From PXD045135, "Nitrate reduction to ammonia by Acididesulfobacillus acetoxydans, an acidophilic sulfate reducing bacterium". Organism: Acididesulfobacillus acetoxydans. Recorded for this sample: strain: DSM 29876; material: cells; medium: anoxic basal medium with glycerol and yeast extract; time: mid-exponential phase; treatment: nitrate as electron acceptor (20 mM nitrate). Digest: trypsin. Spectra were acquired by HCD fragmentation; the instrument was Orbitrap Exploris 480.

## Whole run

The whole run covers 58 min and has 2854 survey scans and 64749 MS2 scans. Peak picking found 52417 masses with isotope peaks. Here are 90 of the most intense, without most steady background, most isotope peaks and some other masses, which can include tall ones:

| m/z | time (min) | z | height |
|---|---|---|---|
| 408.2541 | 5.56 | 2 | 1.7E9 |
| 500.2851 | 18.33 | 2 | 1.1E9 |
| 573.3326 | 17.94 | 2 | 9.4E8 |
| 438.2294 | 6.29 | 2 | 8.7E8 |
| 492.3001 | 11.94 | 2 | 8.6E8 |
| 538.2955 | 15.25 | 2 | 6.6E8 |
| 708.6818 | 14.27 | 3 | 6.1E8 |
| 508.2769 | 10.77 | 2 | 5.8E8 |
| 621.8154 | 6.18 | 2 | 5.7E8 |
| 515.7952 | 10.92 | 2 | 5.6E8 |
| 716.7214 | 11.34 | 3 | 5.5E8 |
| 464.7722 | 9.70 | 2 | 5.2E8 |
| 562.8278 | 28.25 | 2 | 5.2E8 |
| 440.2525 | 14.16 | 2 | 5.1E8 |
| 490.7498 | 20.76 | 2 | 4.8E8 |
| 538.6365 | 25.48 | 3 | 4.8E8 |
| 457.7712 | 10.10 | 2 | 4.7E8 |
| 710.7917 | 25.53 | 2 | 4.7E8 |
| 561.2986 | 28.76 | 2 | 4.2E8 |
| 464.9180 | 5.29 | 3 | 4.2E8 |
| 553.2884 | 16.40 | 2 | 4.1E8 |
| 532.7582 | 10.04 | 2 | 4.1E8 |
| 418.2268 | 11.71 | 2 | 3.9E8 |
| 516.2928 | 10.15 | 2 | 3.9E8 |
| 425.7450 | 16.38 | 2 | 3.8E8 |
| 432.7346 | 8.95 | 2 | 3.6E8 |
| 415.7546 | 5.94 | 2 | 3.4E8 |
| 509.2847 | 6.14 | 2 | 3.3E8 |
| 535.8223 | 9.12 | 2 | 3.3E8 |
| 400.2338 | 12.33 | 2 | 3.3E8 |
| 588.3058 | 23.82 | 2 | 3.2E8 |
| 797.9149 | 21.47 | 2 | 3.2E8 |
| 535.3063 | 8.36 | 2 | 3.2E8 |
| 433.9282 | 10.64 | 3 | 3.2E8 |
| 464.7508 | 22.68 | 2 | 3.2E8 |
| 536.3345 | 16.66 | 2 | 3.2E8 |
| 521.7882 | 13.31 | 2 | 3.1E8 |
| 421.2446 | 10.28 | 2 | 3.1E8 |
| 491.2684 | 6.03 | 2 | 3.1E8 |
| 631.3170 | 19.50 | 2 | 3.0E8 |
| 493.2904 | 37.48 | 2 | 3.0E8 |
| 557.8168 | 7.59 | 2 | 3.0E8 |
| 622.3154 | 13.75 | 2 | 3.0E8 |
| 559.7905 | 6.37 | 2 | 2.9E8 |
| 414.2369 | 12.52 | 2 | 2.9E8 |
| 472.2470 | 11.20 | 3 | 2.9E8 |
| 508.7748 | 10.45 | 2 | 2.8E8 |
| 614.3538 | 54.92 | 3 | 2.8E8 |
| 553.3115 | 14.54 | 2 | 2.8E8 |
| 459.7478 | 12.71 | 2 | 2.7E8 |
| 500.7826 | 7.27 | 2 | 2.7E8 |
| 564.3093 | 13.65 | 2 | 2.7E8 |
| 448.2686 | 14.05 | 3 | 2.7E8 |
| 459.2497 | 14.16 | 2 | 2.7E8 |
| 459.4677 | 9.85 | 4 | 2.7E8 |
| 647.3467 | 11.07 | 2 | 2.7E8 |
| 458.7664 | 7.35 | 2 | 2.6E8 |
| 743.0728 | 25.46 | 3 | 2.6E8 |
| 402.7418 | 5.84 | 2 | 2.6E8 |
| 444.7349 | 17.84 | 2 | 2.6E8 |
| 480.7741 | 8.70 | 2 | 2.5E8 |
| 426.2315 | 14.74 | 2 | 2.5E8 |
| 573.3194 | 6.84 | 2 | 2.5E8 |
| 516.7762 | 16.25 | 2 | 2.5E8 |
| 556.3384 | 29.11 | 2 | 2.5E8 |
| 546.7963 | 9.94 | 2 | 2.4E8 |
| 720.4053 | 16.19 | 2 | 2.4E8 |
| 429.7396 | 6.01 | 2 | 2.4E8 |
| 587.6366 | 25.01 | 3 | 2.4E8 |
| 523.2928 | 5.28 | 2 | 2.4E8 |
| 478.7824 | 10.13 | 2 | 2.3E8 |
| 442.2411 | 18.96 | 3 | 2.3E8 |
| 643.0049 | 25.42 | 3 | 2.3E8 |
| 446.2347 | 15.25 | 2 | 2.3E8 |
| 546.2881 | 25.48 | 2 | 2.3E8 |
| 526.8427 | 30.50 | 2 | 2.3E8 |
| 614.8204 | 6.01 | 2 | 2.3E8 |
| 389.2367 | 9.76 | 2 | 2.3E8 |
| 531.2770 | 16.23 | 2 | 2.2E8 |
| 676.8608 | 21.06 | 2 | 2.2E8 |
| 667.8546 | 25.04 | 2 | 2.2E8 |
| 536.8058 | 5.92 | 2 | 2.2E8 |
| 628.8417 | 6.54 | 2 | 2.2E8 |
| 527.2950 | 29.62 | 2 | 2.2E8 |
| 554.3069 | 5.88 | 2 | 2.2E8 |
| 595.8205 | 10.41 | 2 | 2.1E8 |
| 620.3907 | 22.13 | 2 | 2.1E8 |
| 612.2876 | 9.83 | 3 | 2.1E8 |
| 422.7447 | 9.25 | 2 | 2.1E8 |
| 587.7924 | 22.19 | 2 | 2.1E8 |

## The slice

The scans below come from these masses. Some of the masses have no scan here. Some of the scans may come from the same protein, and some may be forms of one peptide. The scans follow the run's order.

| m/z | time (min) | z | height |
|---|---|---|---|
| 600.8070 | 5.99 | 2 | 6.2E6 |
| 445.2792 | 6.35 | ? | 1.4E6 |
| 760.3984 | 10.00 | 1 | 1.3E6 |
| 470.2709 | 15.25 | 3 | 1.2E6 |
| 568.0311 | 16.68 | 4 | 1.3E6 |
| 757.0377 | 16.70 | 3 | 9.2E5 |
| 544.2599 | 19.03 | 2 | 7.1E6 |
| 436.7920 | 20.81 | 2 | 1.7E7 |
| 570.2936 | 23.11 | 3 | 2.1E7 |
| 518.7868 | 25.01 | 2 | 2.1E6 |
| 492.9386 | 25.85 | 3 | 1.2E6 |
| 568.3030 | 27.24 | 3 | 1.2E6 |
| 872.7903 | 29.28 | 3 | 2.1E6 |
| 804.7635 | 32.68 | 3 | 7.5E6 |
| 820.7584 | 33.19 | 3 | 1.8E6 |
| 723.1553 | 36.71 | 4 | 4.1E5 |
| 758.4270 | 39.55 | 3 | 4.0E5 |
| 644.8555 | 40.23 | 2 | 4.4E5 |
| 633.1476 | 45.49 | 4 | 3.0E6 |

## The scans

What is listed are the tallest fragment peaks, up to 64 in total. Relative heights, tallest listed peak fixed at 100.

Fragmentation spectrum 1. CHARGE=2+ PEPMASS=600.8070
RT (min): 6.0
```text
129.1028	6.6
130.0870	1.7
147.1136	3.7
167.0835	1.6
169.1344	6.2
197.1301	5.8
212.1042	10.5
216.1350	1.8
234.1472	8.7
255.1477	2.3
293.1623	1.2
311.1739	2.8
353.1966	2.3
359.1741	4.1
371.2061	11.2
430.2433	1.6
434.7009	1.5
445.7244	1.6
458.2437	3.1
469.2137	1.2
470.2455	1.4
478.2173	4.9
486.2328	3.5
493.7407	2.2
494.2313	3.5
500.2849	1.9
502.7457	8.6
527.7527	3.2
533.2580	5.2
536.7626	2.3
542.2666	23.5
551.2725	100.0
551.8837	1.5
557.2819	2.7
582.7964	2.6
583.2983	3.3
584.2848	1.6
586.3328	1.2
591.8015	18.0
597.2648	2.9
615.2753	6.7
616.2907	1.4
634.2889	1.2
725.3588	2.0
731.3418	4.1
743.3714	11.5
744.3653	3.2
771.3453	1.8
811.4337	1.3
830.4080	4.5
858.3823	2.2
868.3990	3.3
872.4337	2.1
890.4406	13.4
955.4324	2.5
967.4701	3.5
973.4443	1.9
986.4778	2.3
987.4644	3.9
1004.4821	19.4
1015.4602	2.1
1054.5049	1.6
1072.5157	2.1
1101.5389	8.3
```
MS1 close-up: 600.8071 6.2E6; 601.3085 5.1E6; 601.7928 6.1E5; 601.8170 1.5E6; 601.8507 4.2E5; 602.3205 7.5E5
Assignments:
147.1136  y1
234.1472  y2
371.2061  y3
486.2328  y4
615.2753  y5
743.3714  y6
890.4406  y7
445.7244  y7(2+)
1004.4821  y8
502.7457  y8(2+)
1101.5389  y9
551.2725  y9(2+)
197.1301  b2
311.1739  b3
458.2437  b4
586.3328  b5
830.4080  b7
967.4701  b8
1054.5049  b9
527.7527  b9(2+)
129.1028  y1-H2O
130.0870  y1-NH3
216.1350  y2-H2O
353.1966  y3-H2O
597.2648  y5-H2O
725.3588  y6-H2O
872.4337  y7-H2O
986.4778  y8-H2O
987.4644  y8-NH3
493.7407  y8-H2O(2+)
494.2313  y8-NH3(2+)
542.2666  y9-H2O(2+)
293.1623  b3-H2O
169.1344  a2
591.8015  p-H2O(2+)
212.1042  PN internal
359.1741  PNF internal
731.3418  PNFKED internal
Top hit: VPNFKEDHSK (prob. 0.99)

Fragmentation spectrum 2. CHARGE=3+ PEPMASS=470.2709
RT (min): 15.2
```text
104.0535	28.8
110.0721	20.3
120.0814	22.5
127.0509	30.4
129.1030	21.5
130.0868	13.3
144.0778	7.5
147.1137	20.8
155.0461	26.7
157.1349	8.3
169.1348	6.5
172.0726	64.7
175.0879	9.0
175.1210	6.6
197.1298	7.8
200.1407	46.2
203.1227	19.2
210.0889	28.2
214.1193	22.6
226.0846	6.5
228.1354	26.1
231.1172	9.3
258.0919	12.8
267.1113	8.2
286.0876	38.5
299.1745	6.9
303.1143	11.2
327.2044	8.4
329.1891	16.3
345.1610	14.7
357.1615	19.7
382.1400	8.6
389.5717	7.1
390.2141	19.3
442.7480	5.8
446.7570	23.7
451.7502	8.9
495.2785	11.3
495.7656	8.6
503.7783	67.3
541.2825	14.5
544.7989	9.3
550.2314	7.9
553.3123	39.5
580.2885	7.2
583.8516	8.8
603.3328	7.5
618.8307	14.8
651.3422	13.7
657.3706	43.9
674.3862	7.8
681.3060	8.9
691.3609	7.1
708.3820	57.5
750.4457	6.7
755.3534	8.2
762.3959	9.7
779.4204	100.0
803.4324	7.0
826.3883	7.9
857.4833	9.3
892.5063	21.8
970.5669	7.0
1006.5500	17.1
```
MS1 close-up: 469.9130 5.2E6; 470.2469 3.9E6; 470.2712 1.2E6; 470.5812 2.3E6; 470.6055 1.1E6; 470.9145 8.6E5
Assignments:
147.1137  y1
657.3706  y5
329.1891  y5(2+)
857.4833  y7
970.5669  y8
583.8516  y10(2+)
389.5717  y10(3+)
129.1030  y1-H2O
130.0868  y1-NH3
226.0846  b2-NH3
Top hit: QNPVLSIPERQK (prob. 0.90)
Probable co-eluting peptide: GNMVNLAGYRGQK [z=3] - b2 172.0726, b3 303.1143, y6 708.3820, y7 779.4204, y8 892.5063, y9 1006.5500

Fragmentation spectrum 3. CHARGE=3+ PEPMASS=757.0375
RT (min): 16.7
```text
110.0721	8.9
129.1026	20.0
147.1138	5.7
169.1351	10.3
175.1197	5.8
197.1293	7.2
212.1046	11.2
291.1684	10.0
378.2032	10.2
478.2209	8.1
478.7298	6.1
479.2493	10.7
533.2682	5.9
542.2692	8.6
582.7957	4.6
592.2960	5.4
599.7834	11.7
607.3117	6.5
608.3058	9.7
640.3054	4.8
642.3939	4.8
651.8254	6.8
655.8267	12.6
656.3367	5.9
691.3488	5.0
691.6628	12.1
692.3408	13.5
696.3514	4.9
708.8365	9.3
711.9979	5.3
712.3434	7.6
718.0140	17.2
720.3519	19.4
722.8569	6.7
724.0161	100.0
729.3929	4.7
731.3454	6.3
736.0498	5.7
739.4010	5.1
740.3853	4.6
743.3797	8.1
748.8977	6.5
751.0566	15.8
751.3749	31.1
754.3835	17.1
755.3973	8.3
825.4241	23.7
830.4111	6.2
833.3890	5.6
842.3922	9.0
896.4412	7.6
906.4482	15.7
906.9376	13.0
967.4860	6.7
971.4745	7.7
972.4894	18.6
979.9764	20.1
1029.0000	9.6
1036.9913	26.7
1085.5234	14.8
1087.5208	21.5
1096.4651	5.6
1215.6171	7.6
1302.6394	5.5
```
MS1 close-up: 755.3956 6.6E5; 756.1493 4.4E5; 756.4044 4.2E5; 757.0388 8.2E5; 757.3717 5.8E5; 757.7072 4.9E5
Compared with scan 1, this peptide measures about 1068.49 Da heavier. The peaks in common include that scan's b2, b7, b8 and y1. Shifted by that mass, divided by the ion's charge: scan 1's y2 to 1302.6394 (y12 here), y7(2+) to 979.9764 (y17(2+) here), y8(2+) to 1036.9913 (y18(2+) here), y9(2+) to 1085.5234 (y19(2+) here).
Assignments:
147.1138  y1
291.1684  y3
378.2032  y4
479.2493  y5
607.3117  y6
754.3835  y7
825.4241  y8
972.4894  y9
1087.5208  y10
1215.6171  y11
608.3058  y11(2+)
1302.6394  y12
651.8254  y12(2+)
720.3519  y13(2+)
842.3922  y15(2+)
906.4482  y16(2+)
979.9764  y17(2+)
1036.9913  y18(2+)
691.6628  y18(3+)
1085.5234  y19(2+)
724.0161  y19(3+)
197.1293  b2
830.4111  b7
967.4860  b8
722.8569  b12(2+)
129.1026  y1-H2O
599.7834  y11-NH3(2+)
833.3890  y15-H2O(2+)
971.4745  y17-NH3(2+)
582.7957  b10-H2O(2+)
640.3054  b11-H2O(2+)
169.1351  a2
751.3749  p-NH3(3+)
212.1046  PN internal
731.3454  PNFKED internal
110.0721  immonium H
Top hit: VPNFKEDHSKDFAFQTSSGK (prob. 0.99)

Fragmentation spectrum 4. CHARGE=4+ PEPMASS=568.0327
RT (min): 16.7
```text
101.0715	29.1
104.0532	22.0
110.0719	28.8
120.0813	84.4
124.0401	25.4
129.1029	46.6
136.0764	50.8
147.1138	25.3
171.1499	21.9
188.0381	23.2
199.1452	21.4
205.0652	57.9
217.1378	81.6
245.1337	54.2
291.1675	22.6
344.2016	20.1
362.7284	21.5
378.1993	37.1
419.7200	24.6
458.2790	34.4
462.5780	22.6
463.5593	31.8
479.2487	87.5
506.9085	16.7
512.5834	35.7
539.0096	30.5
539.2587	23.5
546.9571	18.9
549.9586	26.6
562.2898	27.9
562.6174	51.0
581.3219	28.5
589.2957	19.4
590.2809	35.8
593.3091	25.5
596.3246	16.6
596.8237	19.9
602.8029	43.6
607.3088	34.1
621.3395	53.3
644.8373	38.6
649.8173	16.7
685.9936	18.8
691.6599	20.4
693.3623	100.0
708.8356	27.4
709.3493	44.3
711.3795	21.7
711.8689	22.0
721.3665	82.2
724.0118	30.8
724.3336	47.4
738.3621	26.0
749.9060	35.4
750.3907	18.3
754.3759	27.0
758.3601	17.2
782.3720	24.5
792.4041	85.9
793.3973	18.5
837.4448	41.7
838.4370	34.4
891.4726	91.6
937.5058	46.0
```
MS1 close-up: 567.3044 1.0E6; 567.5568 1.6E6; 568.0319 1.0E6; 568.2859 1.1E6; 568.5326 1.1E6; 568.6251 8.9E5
The same neutral mass as scan 3, at another charge and at about the same time. The peaks in common include that scan's y1, y3, y4, y5, y6, y7, y18(3+) and y19(3+).
Assignments:
147.1138  y1
291.1675  y3
378.1993  y4
479.2487  y5
607.3088  y6
754.3759  y7
691.6599  y18(3+)
724.0118  y19(3+)
758.3601  b13(2+)
129.1029  y1-H2O
589.2957  y6-H2O
590.2809  y6-NH3
101.0715  immonium Q
110.0719  immonium H
120.0813  immonium F
Top hit: VPNFKEDHSKDFAFQTSSGK (prob. 0.90)

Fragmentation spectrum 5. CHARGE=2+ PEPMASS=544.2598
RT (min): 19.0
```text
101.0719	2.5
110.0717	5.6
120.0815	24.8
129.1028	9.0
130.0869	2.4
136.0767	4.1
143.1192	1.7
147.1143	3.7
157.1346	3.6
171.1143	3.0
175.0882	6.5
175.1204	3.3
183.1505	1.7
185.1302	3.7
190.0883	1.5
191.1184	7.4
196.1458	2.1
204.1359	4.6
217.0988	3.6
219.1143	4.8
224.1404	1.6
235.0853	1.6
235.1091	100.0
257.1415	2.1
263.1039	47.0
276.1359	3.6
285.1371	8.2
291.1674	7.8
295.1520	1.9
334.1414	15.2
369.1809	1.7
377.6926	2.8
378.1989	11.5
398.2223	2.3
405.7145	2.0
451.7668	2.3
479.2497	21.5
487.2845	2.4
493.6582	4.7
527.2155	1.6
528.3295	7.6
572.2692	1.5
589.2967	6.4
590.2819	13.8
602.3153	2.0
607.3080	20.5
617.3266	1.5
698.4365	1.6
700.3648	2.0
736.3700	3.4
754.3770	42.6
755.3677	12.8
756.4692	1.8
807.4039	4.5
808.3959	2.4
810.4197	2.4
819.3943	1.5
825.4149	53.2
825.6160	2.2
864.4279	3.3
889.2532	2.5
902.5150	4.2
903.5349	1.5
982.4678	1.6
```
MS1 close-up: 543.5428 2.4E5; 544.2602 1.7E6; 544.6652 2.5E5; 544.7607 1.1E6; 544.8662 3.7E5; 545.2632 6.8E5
Against scan 3, the neutral mass is about 1181.59 Da lighter. Recurring here: that scan's y1, y3, y4, y5, y6, y7 and y8.
Assignments:
147.1143  y1
204.1359  y2
291.1674  y3
378.1989  y4
479.2497  y5
607.3080  y6
754.3770  y7
377.6926  y7(2+)
825.4149  y8
263.1039  b2
334.1414  b3
129.1028  y1-H2O
130.0869  y1-NH3
589.2967  y6-H2O
590.2819  y6-NH3
295.1520  y6-H2O(2+)
736.3700  y7-H2O
369.1809  y7-NH3(2+)
807.4039  y8-H2O
808.3959  y8-NH3
235.1091  a2
191.1184  FA-CO internal
219.1143  FA internal
276.1359  FQ internal
101.0719  immonium Q
120.0815  immonium F
Top hit: DFAFQTSSGK (prob. 0.99)

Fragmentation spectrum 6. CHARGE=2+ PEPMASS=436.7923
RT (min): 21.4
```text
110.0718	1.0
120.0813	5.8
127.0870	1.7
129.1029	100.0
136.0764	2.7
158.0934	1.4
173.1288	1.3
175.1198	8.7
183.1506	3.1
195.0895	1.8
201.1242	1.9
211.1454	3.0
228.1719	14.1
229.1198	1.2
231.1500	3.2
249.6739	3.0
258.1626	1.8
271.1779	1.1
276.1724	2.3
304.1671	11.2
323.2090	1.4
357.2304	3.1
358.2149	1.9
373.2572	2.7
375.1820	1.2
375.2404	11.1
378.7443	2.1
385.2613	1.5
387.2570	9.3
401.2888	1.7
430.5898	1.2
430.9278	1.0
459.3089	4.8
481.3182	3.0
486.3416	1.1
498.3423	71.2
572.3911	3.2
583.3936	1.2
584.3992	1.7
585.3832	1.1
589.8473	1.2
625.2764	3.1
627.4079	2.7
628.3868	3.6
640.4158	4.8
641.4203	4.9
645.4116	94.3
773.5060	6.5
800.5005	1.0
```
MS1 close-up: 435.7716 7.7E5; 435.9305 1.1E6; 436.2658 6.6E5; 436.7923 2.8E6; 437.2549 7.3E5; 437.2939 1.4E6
Assignments:
175.1198  y1
401.2888  y3
498.3423  y4
249.6739  y4(2+)
645.4116  y5
323.2090  y5(2+)
773.5060  y6
387.2570  y6(2+)
228.1719  b2
375.2404  b3
585.3832  b5
158.0934  y1-NH3
271.1779  y2-NH3
481.3182  y4-NH3
628.3868  y5-NH3
378.7443  y6-NH3(2+)
211.1454  b2-NH3
357.2304  b3-H2O
358.2149  b3-NH3
120.0813  immonium F
Top hit: VKFPLIR (prob. 0.99)
Probable co-eluting peptide: KFDFKGPIVVR [z=3] - b2 276.1724, y3 373.2572, y4 486.3416, y5 583.3936, y6 640.4158

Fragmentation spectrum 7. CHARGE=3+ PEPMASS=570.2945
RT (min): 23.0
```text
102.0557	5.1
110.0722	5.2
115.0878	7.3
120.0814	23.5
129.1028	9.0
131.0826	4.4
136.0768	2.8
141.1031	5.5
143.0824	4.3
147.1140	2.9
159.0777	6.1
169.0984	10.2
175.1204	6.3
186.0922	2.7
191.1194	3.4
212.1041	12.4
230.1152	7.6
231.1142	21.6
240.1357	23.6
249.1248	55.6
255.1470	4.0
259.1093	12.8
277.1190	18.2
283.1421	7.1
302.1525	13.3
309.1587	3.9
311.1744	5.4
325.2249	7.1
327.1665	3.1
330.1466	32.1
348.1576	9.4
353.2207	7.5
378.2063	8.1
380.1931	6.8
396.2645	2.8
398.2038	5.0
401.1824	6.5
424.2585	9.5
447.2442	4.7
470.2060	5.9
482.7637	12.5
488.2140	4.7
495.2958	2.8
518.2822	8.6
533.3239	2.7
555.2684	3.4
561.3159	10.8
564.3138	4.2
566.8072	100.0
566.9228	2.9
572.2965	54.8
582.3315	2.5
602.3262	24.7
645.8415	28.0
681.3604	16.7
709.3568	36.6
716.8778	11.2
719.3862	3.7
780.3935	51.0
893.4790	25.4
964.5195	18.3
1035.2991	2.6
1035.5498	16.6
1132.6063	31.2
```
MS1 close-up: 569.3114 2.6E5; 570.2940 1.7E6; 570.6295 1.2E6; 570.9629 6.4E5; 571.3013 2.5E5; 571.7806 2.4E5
Assignments:
175.1204  y1
572.2965  y4
709.3568  y5
780.3935  y6
893.4790  y7
447.2442  y7(2+)
964.5195  y8
482.7637  y8(2+)
1035.5498  y9
518.2822  y9(2+)
1132.6063  y10
566.8072  y10(2+)
602.3262  y11(2+)
645.8415  y12(2+)
681.3604  y13(2+)
716.8778  y14(2+)
277.1190  b2
348.1576  b3
555.2684  y4-NH3
259.1093  b2-H2O
330.1466  b3-H2O
401.1824  b4-H2O
488.2140  b5-H2O
102.0557  a1
249.1248  a2
115.0878  AA-CO internal
131.0826  AS-CO internal
141.1031  AP-CO internal
143.0824  AA internal
159.0777  AS internal
169.0984  AP internal
212.1041  PN internal
230.1152  AAS internal
240.1357  APA internal
311.1744  APAA internal
327.1665  ASAP internal
353.2207  PAAI internal
424.2585  PAAIA internal
561.3159  PAAIAH internal
110.0722  immonium H
120.0814  immonium F
Top hit: EFAASAPAAIAHPNWR (prob. 0.99)

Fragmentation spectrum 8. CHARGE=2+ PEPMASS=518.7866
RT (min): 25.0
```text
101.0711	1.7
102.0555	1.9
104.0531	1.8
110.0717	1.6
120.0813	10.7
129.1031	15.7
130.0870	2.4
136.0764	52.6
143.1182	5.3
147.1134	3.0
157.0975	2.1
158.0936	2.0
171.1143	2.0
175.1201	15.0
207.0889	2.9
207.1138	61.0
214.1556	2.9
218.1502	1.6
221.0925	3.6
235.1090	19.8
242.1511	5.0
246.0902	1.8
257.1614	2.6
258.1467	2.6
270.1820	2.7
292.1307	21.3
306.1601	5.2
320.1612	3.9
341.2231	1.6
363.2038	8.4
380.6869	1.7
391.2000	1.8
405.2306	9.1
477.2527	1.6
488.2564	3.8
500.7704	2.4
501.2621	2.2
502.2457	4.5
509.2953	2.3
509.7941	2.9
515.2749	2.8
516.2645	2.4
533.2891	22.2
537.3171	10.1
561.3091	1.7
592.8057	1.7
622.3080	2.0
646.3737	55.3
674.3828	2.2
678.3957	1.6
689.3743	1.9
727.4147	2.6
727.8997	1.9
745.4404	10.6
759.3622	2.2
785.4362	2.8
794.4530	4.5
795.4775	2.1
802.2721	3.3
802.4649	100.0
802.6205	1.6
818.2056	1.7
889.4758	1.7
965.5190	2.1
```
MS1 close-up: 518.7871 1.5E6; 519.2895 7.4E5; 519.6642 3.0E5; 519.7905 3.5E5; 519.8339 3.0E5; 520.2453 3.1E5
Assignments:
175.1201  y1
306.1601  y2
405.2306  y3
533.2891  y4
646.3737  y5
745.4404  y6
802.4649  y7
235.1090  b2
292.1307  b3
391.2000  b4
158.0936  y1-NH3
515.2749  y4-H2O
516.2645  y4-NH3
785.4362  y7-NH3
207.1138  a2
363.2038  a4
129.1031  GV-CO internal
157.0975  GV internal
214.1556  LQ-CO internal
221.0925  YG internal
242.1511  LQ internal
270.1820  GVL internal
320.1612  YGV internal
341.2231  VLQ internal
101.0711  immonium Q
104.0531  immonium M
136.0764  immonium Y
Top hit: AYGVLQVMR (prob. 0.99)

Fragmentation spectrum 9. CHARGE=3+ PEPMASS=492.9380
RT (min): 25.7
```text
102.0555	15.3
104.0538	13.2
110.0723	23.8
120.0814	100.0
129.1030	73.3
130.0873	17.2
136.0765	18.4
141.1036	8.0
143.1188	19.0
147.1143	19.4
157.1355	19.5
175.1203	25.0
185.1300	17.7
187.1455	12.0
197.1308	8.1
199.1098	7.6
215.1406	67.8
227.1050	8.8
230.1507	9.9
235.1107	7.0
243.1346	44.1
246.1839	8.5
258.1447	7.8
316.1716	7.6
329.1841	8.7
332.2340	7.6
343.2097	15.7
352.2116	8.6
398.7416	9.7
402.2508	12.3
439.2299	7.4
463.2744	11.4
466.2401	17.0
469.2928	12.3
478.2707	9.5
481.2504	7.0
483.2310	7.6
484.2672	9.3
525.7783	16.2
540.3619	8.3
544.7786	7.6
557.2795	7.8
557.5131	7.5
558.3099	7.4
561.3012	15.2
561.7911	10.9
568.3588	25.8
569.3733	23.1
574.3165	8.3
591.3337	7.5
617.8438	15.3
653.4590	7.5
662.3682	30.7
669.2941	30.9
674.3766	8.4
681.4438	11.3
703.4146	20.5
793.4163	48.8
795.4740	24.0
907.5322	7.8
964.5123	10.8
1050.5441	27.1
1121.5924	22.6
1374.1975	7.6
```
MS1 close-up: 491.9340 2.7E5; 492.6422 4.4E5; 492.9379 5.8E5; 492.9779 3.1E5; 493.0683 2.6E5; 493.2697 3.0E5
Assignments:
147.1143  y1
332.2340  y3
463.2744  y4
591.3337  y5
662.3682  y6
793.4163  y7
1050.5441  y10
525.7783  y10(2+)
1121.5924  y11
561.3012  y11(2+)
617.8438  y12(2+)
243.1346  b2
129.1030  y1-H2O
130.0873  y1-NH3
574.3165  y5-NH3
215.1406  a2
316.1716  IMA internal
329.1841  IASG internal
102.0555  immonium E
104.0538  immonium M
Top hit: IEIASGIMAQMGKK (prob. 0.99)

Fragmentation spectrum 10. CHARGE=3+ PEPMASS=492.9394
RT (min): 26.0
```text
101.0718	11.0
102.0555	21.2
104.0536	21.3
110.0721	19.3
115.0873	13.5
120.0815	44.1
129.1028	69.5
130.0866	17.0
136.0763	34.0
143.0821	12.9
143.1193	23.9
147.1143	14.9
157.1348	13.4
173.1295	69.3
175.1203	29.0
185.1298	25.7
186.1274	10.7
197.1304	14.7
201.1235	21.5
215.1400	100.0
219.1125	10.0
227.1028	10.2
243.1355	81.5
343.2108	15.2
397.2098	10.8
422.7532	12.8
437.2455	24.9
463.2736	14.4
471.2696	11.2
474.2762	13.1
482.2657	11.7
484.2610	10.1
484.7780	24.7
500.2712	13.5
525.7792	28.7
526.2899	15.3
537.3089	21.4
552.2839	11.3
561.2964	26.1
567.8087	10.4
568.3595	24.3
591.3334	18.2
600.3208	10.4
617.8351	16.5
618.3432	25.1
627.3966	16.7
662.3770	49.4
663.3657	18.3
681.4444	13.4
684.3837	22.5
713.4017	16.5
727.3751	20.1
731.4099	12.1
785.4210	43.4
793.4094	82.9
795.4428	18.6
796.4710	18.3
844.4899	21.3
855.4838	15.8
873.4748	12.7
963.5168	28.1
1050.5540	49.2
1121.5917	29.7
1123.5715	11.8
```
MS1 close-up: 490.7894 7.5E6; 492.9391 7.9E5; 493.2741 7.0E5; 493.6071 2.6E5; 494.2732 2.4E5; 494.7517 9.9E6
The same precursor as scan 9 and at about the same time. Shared peaks include scan 9's y5, y6, y7, y10, y10(2+), y11, y11(2+) and y12(2+).
Assignments:
147.1143  y1
463.2736  y4
591.3334  y5
662.3770  y6
793.4094  y7
397.2098  y7(2+)
963.5168  y9
482.2657  y9(2+)
1050.5540  y10
525.7792  y10(2+)
1121.5917  y11
561.2964  y11(2+)
617.8351  y12(2+)
243.1355  b2
129.1028  y1-H2O
130.0866  y1-NH3
215.1400  a2
157.1348  IA-CO internal
185.1298  IA internal
101.0718  immonium Q
102.0555  immonium E
104.0536  immonium M
Top hit: IEIASGIMAQMGKK (prob. 0.99)

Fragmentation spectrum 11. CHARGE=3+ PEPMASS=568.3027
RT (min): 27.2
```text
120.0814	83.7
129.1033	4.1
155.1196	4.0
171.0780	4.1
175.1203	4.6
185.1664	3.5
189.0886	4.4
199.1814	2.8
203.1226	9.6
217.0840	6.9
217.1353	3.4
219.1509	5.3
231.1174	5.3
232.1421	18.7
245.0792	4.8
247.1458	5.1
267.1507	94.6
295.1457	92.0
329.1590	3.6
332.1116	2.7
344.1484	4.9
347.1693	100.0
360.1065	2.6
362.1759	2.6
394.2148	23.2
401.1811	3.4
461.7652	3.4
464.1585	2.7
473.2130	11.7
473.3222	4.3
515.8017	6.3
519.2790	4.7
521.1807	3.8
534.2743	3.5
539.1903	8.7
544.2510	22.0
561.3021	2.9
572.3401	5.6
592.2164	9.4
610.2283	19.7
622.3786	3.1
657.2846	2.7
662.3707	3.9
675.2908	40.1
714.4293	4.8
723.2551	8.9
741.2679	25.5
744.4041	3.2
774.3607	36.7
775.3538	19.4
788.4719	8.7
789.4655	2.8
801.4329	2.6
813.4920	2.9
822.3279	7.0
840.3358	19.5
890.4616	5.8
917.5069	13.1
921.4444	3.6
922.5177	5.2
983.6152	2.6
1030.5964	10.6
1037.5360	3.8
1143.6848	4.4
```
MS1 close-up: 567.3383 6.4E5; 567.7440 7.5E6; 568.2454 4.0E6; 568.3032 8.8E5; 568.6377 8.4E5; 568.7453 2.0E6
Assignments:
175.1203  y1
473.3222  y4
788.4719  y7
917.5069  y8
1030.5964  y9
515.8017  y9(2+)
1143.6848  y10
572.3401  y10(2+)
801.4329  y14(2+)
217.0840  b2
332.1116  b3
189.0886  a2
Top hit: TDDEVIIESEVGKIR (prob. 0.90)

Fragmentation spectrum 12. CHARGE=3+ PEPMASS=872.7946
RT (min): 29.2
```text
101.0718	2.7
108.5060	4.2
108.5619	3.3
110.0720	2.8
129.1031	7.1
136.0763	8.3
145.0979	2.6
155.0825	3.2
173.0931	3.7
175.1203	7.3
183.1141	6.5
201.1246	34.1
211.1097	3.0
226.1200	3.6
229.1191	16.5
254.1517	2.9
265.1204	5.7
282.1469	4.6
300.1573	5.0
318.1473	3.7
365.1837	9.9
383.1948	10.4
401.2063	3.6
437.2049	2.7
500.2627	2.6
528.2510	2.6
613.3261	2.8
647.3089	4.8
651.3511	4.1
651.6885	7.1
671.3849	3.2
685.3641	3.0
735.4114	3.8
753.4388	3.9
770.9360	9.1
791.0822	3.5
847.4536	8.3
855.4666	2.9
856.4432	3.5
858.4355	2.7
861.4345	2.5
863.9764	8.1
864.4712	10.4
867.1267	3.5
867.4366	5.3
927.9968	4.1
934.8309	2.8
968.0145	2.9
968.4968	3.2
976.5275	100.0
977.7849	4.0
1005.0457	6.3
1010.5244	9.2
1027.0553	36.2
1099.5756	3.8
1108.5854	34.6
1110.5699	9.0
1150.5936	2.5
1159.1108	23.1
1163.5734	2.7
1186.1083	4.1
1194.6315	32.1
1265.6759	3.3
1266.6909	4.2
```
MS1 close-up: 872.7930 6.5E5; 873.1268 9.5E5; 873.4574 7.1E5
Assignments:
175.1203  y1
735.4114  y13(2+)
770.9360  y14(2+)
863.9764  y15(2+)
927.9968  y16(2+)
976.5275  y17(2+)
1027.0553  y18(2+)
1108.5854  y19(2+)
1159.1108  y20(2+)
1194.6315  y21(2+)
229.1191  b2
300.1573  b3
401.2063  b4
753.4388  y7-NH3
855.4666  y15-NH3(2+)
968.0145  y17-NH3(2+)
1099.5756  y19-H2O(2+)
1150.5936  y20-NH3(2+)
1186.1083  y21-NH3(2+)
211.1097  b2-H2O
282.1469  b3-H2O
383.1948  b4-H2O
647.3089  b6-H2O
201.1246  a2
867.1267  p-NH3(3+)
145.0979  AT-CO internal
155.0825  AT-H2O internal
173.0931  AT internal
226.1200  PQ internal
265.1204  TY internal
437.2049  ATYT internal
101.0718  immonium Q
136.0763  immonium Y
864.4712  y15(2+) M+1
Top hit: EVATYTPQWAEVQTEIPAGTIRR (prob. 0.90)

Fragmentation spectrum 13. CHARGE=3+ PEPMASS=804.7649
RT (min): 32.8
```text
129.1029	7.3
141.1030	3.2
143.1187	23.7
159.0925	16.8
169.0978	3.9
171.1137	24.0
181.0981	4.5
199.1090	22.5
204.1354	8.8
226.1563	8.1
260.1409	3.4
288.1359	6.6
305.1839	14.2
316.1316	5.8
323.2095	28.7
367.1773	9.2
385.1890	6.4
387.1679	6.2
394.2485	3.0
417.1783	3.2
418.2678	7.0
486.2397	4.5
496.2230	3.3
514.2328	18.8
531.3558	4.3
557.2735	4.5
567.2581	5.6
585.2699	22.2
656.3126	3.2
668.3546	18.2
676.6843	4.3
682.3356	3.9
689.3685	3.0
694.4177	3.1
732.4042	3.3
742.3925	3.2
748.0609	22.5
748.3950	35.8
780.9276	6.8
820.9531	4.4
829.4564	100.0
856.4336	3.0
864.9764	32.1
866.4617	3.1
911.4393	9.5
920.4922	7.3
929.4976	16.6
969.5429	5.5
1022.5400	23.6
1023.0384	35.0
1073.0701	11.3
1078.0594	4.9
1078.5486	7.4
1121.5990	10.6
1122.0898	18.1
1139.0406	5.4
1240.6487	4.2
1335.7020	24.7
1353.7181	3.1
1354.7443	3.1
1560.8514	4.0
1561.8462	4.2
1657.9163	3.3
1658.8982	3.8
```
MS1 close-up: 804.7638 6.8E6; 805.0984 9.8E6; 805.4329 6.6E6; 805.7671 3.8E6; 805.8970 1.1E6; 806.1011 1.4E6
Assignments:
204.1354  y2
305.1839  y3
418.2678  y4
531.3558  y5
694.4177  y6
969.5429  y8
1335.7020  y12
668.3546  y12(2+)
732.4042  y13(2+)
1560.8514  y14
780.9276  y14(2+)
1657.9163  y15
829.4564  y15(2+)
864.9764  y16(2+)
929.4976  y17(2+)
1022.5400  y18(2+)
1073.0701  y19(2+)
1121.5990  y20(2+)
748.0609  y20(3+)
171.1137  b2
129.1029  y1-H2O
920.4922  y17-H2O(2+)
143.1187  a2
141.1030  AP-CO internal
169.0978  AP internal
181.0981  PT-H2O internal
199.1090  PT internal
226.1563  PK internal
260.1409  TW-CO internal
288.1359  TW internal
316.1316  WE internal
323.2095  PPK internal
367.1773  PTW-H2O internal
385.1890  PTW internal
387.1679  WEA internal
394.2485  APPK internal
417.1783  TWE internal
514.2328  PTWE internal
585.2699  PTWEA internal
159.0925  immonium W
748.3950  y20(3+) M+1
1023.0384  y18(2+) M+1
1561.8462  y14 M+1
Top hit: AVPTWEAPPKPGPDQFYLLTGK (prob. 0.99)

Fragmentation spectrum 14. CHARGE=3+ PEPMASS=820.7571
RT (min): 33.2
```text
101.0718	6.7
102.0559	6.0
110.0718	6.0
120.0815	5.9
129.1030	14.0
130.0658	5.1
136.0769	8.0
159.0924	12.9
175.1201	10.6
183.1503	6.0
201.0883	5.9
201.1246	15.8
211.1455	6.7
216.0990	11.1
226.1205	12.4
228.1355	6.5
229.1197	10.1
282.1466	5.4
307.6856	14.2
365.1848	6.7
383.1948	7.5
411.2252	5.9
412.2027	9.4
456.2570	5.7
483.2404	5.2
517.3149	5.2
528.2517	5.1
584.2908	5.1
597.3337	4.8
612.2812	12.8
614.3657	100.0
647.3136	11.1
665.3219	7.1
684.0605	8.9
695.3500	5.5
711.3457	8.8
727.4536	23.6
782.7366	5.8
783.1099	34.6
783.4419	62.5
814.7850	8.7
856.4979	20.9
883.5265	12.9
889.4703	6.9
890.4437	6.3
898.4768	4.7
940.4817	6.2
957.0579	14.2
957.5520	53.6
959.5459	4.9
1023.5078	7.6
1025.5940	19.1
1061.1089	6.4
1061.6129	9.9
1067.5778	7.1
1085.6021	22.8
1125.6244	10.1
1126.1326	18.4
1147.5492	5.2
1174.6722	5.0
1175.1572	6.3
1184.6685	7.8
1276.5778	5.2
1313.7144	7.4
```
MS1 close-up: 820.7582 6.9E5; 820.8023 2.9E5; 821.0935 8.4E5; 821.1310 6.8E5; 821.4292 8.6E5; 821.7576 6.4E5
Against scan 12, the neutral mass is about 156.11 Da lighter. Recurring here: scan 12's b2 and y1. Shifted by that mass, divided by the ion's charge: scan 12's y17(2+) to 898.4768 (y16(2+) here).
Assignments:
175.1201  y1
517.3149  y5
614.3657  y6
307.6856  y6(2+)
727.4536  y7
856.4979  y8
957.5520  y9
1085.6021  y10
1184.6685  y11
1313.7144  y12
898.4768  y16(2+)
229.1197  b2
665.3219  b6
890.4437  b8
1147.5492  b10
1276.5778  b11
597.3337  y6-NH3
1067.5778  y10-H2O
889.4703  y16-H2O(2+)
940.4817  y17-NH3(2+)
282.1466  b3-H2O
383.1948  b4-H2O
647.3136  b6-H2O
102.0559  a1
201.1246  a2
183.1503  IP-CO internal
201.0883  AE internal
211.1455  IP internal
226.1205  PQ internal
228.1355  VQ internal
411.2252  EIPA internal
412.2027  PQW internal
483.2404  PQWA internal
612.2812  PQWAE internal
711.3457  PQWAEV internal
101.0718  immonium Q
136.0769  immonium Y
159.0924  immonium W
Top hit: EVATYTPQWAEVQTEIPAGTIR (prob. 0.99)

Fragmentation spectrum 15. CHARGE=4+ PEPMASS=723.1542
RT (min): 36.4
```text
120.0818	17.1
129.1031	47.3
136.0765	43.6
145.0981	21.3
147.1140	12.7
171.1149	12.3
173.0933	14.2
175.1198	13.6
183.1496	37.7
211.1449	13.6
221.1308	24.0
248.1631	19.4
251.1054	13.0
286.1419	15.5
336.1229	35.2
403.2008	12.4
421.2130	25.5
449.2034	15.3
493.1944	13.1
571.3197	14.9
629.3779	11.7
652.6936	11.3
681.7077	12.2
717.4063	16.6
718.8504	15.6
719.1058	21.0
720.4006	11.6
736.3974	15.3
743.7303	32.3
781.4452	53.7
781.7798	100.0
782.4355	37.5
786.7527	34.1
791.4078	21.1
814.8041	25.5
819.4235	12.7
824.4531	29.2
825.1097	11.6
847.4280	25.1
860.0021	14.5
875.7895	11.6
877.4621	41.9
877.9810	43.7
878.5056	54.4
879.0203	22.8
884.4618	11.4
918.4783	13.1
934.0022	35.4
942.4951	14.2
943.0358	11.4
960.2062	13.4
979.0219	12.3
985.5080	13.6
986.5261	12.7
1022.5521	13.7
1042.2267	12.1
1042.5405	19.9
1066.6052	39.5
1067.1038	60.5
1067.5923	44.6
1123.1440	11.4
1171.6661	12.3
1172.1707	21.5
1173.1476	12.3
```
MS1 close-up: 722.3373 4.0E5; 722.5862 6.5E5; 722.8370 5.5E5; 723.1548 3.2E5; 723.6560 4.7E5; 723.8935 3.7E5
Assignments:
147.1140  y1
248.1631  y2
736.3974  y6
1066.6052  y18(2+)
1123.1440  y19(2+)
1171.6661  y20(2+)
781.4452  y20(3+)
336.1229  b3
449.2034  b4
129.1031  y1-H2O
173.0933  y3-H2O(2+)
251.1054  a2
421.2130  a4
286.1419  DGL internal
120.0818  immonium F
136.0765  immonium Y
781.7798  y20(3+) M+1
1067.1038  y18(2+) M+1
1172.1707  y20(2+) M+1
Top hit: YDGLVPIGDEIFIRQPVIKPLYDTK (prob. 0.90)

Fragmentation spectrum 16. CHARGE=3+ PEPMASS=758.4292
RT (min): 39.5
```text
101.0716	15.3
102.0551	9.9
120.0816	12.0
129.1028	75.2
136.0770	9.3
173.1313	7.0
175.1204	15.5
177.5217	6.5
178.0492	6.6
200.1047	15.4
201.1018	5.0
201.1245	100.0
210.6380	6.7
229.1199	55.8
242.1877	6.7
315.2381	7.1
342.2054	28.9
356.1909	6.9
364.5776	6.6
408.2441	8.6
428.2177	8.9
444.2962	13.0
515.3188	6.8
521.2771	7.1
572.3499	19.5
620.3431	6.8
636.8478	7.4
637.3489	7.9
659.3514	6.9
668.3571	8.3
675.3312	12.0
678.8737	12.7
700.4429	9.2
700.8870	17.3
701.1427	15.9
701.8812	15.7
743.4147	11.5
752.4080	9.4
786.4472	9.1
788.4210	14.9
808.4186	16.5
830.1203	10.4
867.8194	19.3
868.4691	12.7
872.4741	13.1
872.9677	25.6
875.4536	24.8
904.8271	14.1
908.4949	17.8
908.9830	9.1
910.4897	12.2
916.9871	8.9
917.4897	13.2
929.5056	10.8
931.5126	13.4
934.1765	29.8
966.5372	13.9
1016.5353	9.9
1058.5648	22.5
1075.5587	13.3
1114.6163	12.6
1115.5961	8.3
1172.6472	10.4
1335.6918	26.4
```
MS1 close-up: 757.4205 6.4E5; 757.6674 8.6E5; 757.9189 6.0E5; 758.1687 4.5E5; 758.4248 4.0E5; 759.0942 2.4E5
Assignments:
175.1204  y1
675.3312  y5
788.4210  y6
875.4536  y7
1075.5587  y9
1335.6918  y11
668.3571  y11(2+)
916.9871  y15(2+)
966.5372  y16(2+)
229.1199  b2
342.2054  b3
659.3514  y11-H2O(2+)
908.4949  y15-NH3(2+)
201.1245  a2
101.0716  immonium Q
102.0551  immonium E
136.0770  immonium Y
917.4897  y15(2+) M+1
Top hit: DLLVQQLKPYTVSLEELER (prob. 0.90)

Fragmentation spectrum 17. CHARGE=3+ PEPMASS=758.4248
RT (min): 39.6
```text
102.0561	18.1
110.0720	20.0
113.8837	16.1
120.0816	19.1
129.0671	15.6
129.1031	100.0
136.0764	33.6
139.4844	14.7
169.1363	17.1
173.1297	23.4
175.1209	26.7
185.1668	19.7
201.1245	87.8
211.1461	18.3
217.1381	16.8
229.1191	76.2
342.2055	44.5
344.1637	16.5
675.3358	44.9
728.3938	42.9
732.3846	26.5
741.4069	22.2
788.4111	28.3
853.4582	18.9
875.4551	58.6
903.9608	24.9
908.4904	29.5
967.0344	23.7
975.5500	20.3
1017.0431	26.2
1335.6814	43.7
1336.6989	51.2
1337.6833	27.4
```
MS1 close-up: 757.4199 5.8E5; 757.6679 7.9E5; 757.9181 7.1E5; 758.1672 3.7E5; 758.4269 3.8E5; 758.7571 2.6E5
Same precursor as scan 16 and at about the same time. Shared peaks include that scan's b2, b3, y1, y5, y6, y7 and y11.
Assignments:
175.1209  y1
675.3358  y5
788.4111  y6
875.4551  y7
1335.6814  y11
732.3846  y12(2+)
229.1191  b2
342.2055  b3
908.4904  y15-NH3(2+)
201.1245  a2
102.0561  immonium E
136.0764  immonium Y
Top hit: DLLVQQLKPYTVSLEELER (prob. 0.90)

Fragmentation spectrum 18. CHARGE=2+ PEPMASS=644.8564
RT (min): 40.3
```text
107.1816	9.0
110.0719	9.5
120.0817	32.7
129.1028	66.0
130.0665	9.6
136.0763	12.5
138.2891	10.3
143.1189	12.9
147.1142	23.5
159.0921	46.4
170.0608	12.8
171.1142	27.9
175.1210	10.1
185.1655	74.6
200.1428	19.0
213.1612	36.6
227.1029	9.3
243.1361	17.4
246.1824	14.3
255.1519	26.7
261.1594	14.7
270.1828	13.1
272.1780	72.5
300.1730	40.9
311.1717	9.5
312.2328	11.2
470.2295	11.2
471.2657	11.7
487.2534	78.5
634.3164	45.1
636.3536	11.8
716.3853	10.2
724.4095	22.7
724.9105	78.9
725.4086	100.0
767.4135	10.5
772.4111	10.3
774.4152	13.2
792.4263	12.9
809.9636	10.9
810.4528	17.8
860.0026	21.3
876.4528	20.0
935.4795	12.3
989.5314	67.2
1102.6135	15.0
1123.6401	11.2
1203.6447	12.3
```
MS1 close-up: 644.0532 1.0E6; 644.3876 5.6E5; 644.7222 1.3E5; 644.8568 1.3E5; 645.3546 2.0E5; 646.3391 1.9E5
Assignments:
147.1142  y1
261.1594  y2
487.2534  y4
634.3164  y5
876.4528  y7
989.5314  y8
1102.6135  y9
300.1730  b2
129.1028  y1-H2O
470.2295  y4-NH3
272.1780  a2
636.3536  p-NH3(2+)
120.0817  immonium F
159.0921  immonium W
Top hit: WLLEIFPENK (prob. 0.99)

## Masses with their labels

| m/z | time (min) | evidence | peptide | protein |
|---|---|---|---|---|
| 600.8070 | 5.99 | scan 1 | VPNFKEDHSK | Molybdopterin oxidoreductase Fe4S4 domain protein (A0A8S0W260) |
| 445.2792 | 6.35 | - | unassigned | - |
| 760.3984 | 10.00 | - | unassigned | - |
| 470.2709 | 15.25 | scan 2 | QNPVLSIPERQK | Molybdopterin oxidoreductase Fe4S4 domain protein (A0A8S0W260) |
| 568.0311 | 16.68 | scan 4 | VPNFKEDHSKDFAFQTSSGK | Molybdopterin oxidoreductase Fe4S4 domain protein (A0A8S0W260) |
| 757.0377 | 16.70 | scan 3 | VPNFKEDHSKDFAFQTSSGK | Molybdopterin oxidoreductase Fe4S4 domain protein (A0A8S0W260) |
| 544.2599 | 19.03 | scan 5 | DFAFQTSSGK | Molybdopterin oxidoreductase Fe4S4 domain protein (A0A8S0W260) |
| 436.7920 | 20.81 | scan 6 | VKFPLIR | Molybdopterin oxidoreductase Fe4S4 domain protein (A0A8S0W260) |
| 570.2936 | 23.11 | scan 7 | EFAASAPAAIAHPNWR | Molybdopterin oxidoreductase Fe4S4 domain protein (A0A8S0W260) |
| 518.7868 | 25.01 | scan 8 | AYGVLQVMR | Molybdopterin oxidoreductase Fe4S4 domain protein (A0A8S0W260) |
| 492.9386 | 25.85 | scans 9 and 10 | IEIASGIMAQMGKK | Molybdopterin oxidoreductase Fe4S4 domain protein (A0A8S0W260) |
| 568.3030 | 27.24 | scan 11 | TDDEVIIESEVGKIR | Molybdopterin oxidoreductase Fe4S4 domain protein (A0A8S0W260) |
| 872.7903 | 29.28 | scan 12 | EVATYTPQWAEVQTEIPAGTIRR | Molybdopterin oxidoreductase Fe4S4 domain protein (A0A8S0W260) |
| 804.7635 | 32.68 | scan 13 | AVPTWEAPPKPGPDQFYLLTGK | Molybdopterin oxidoreductase Fe4S4 domain protein (A0A8S0W260) |
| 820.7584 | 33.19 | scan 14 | EVATYTPQWAEVQTEIPAGTIR | Molybdopterin oxidoreductase Fe4S4 domain protein (A0A8S0W260) |
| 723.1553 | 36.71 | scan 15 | YDGLVPIGDEIFIRQPVIKPLYDTK | Molybdopterin oxidoreductase Fe4S4 domain protein (A0A8S0W260) |
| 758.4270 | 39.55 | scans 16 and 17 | DLLVQQLKPYTVSLEELER | Molybdopterin oxidoreductase Fe4S4 domain protein (A0A8S0W260) |
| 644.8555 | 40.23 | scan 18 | WLLEIFPENK | Molybdopterin oxidoreductase Fe4S4 domain protein (A0A8S0W260) |
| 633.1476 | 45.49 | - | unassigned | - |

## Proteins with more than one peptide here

- Scans 1, 2, 3, 4, 5, 6, 7, 8, 9, 10, 11, 12, 13, 14, 15, 16, 17 and 18: 15 peptides of Molybdopterin oxidoreductase Fe4S4 domain protein (DEACI_1011, A0A8S0W260). These scans cover residues 113-119, 303-325, 329-344, 414-422, 441-452, 490-514, 540-558, 564-619, 633-642 and 657-671 of its 735 residues.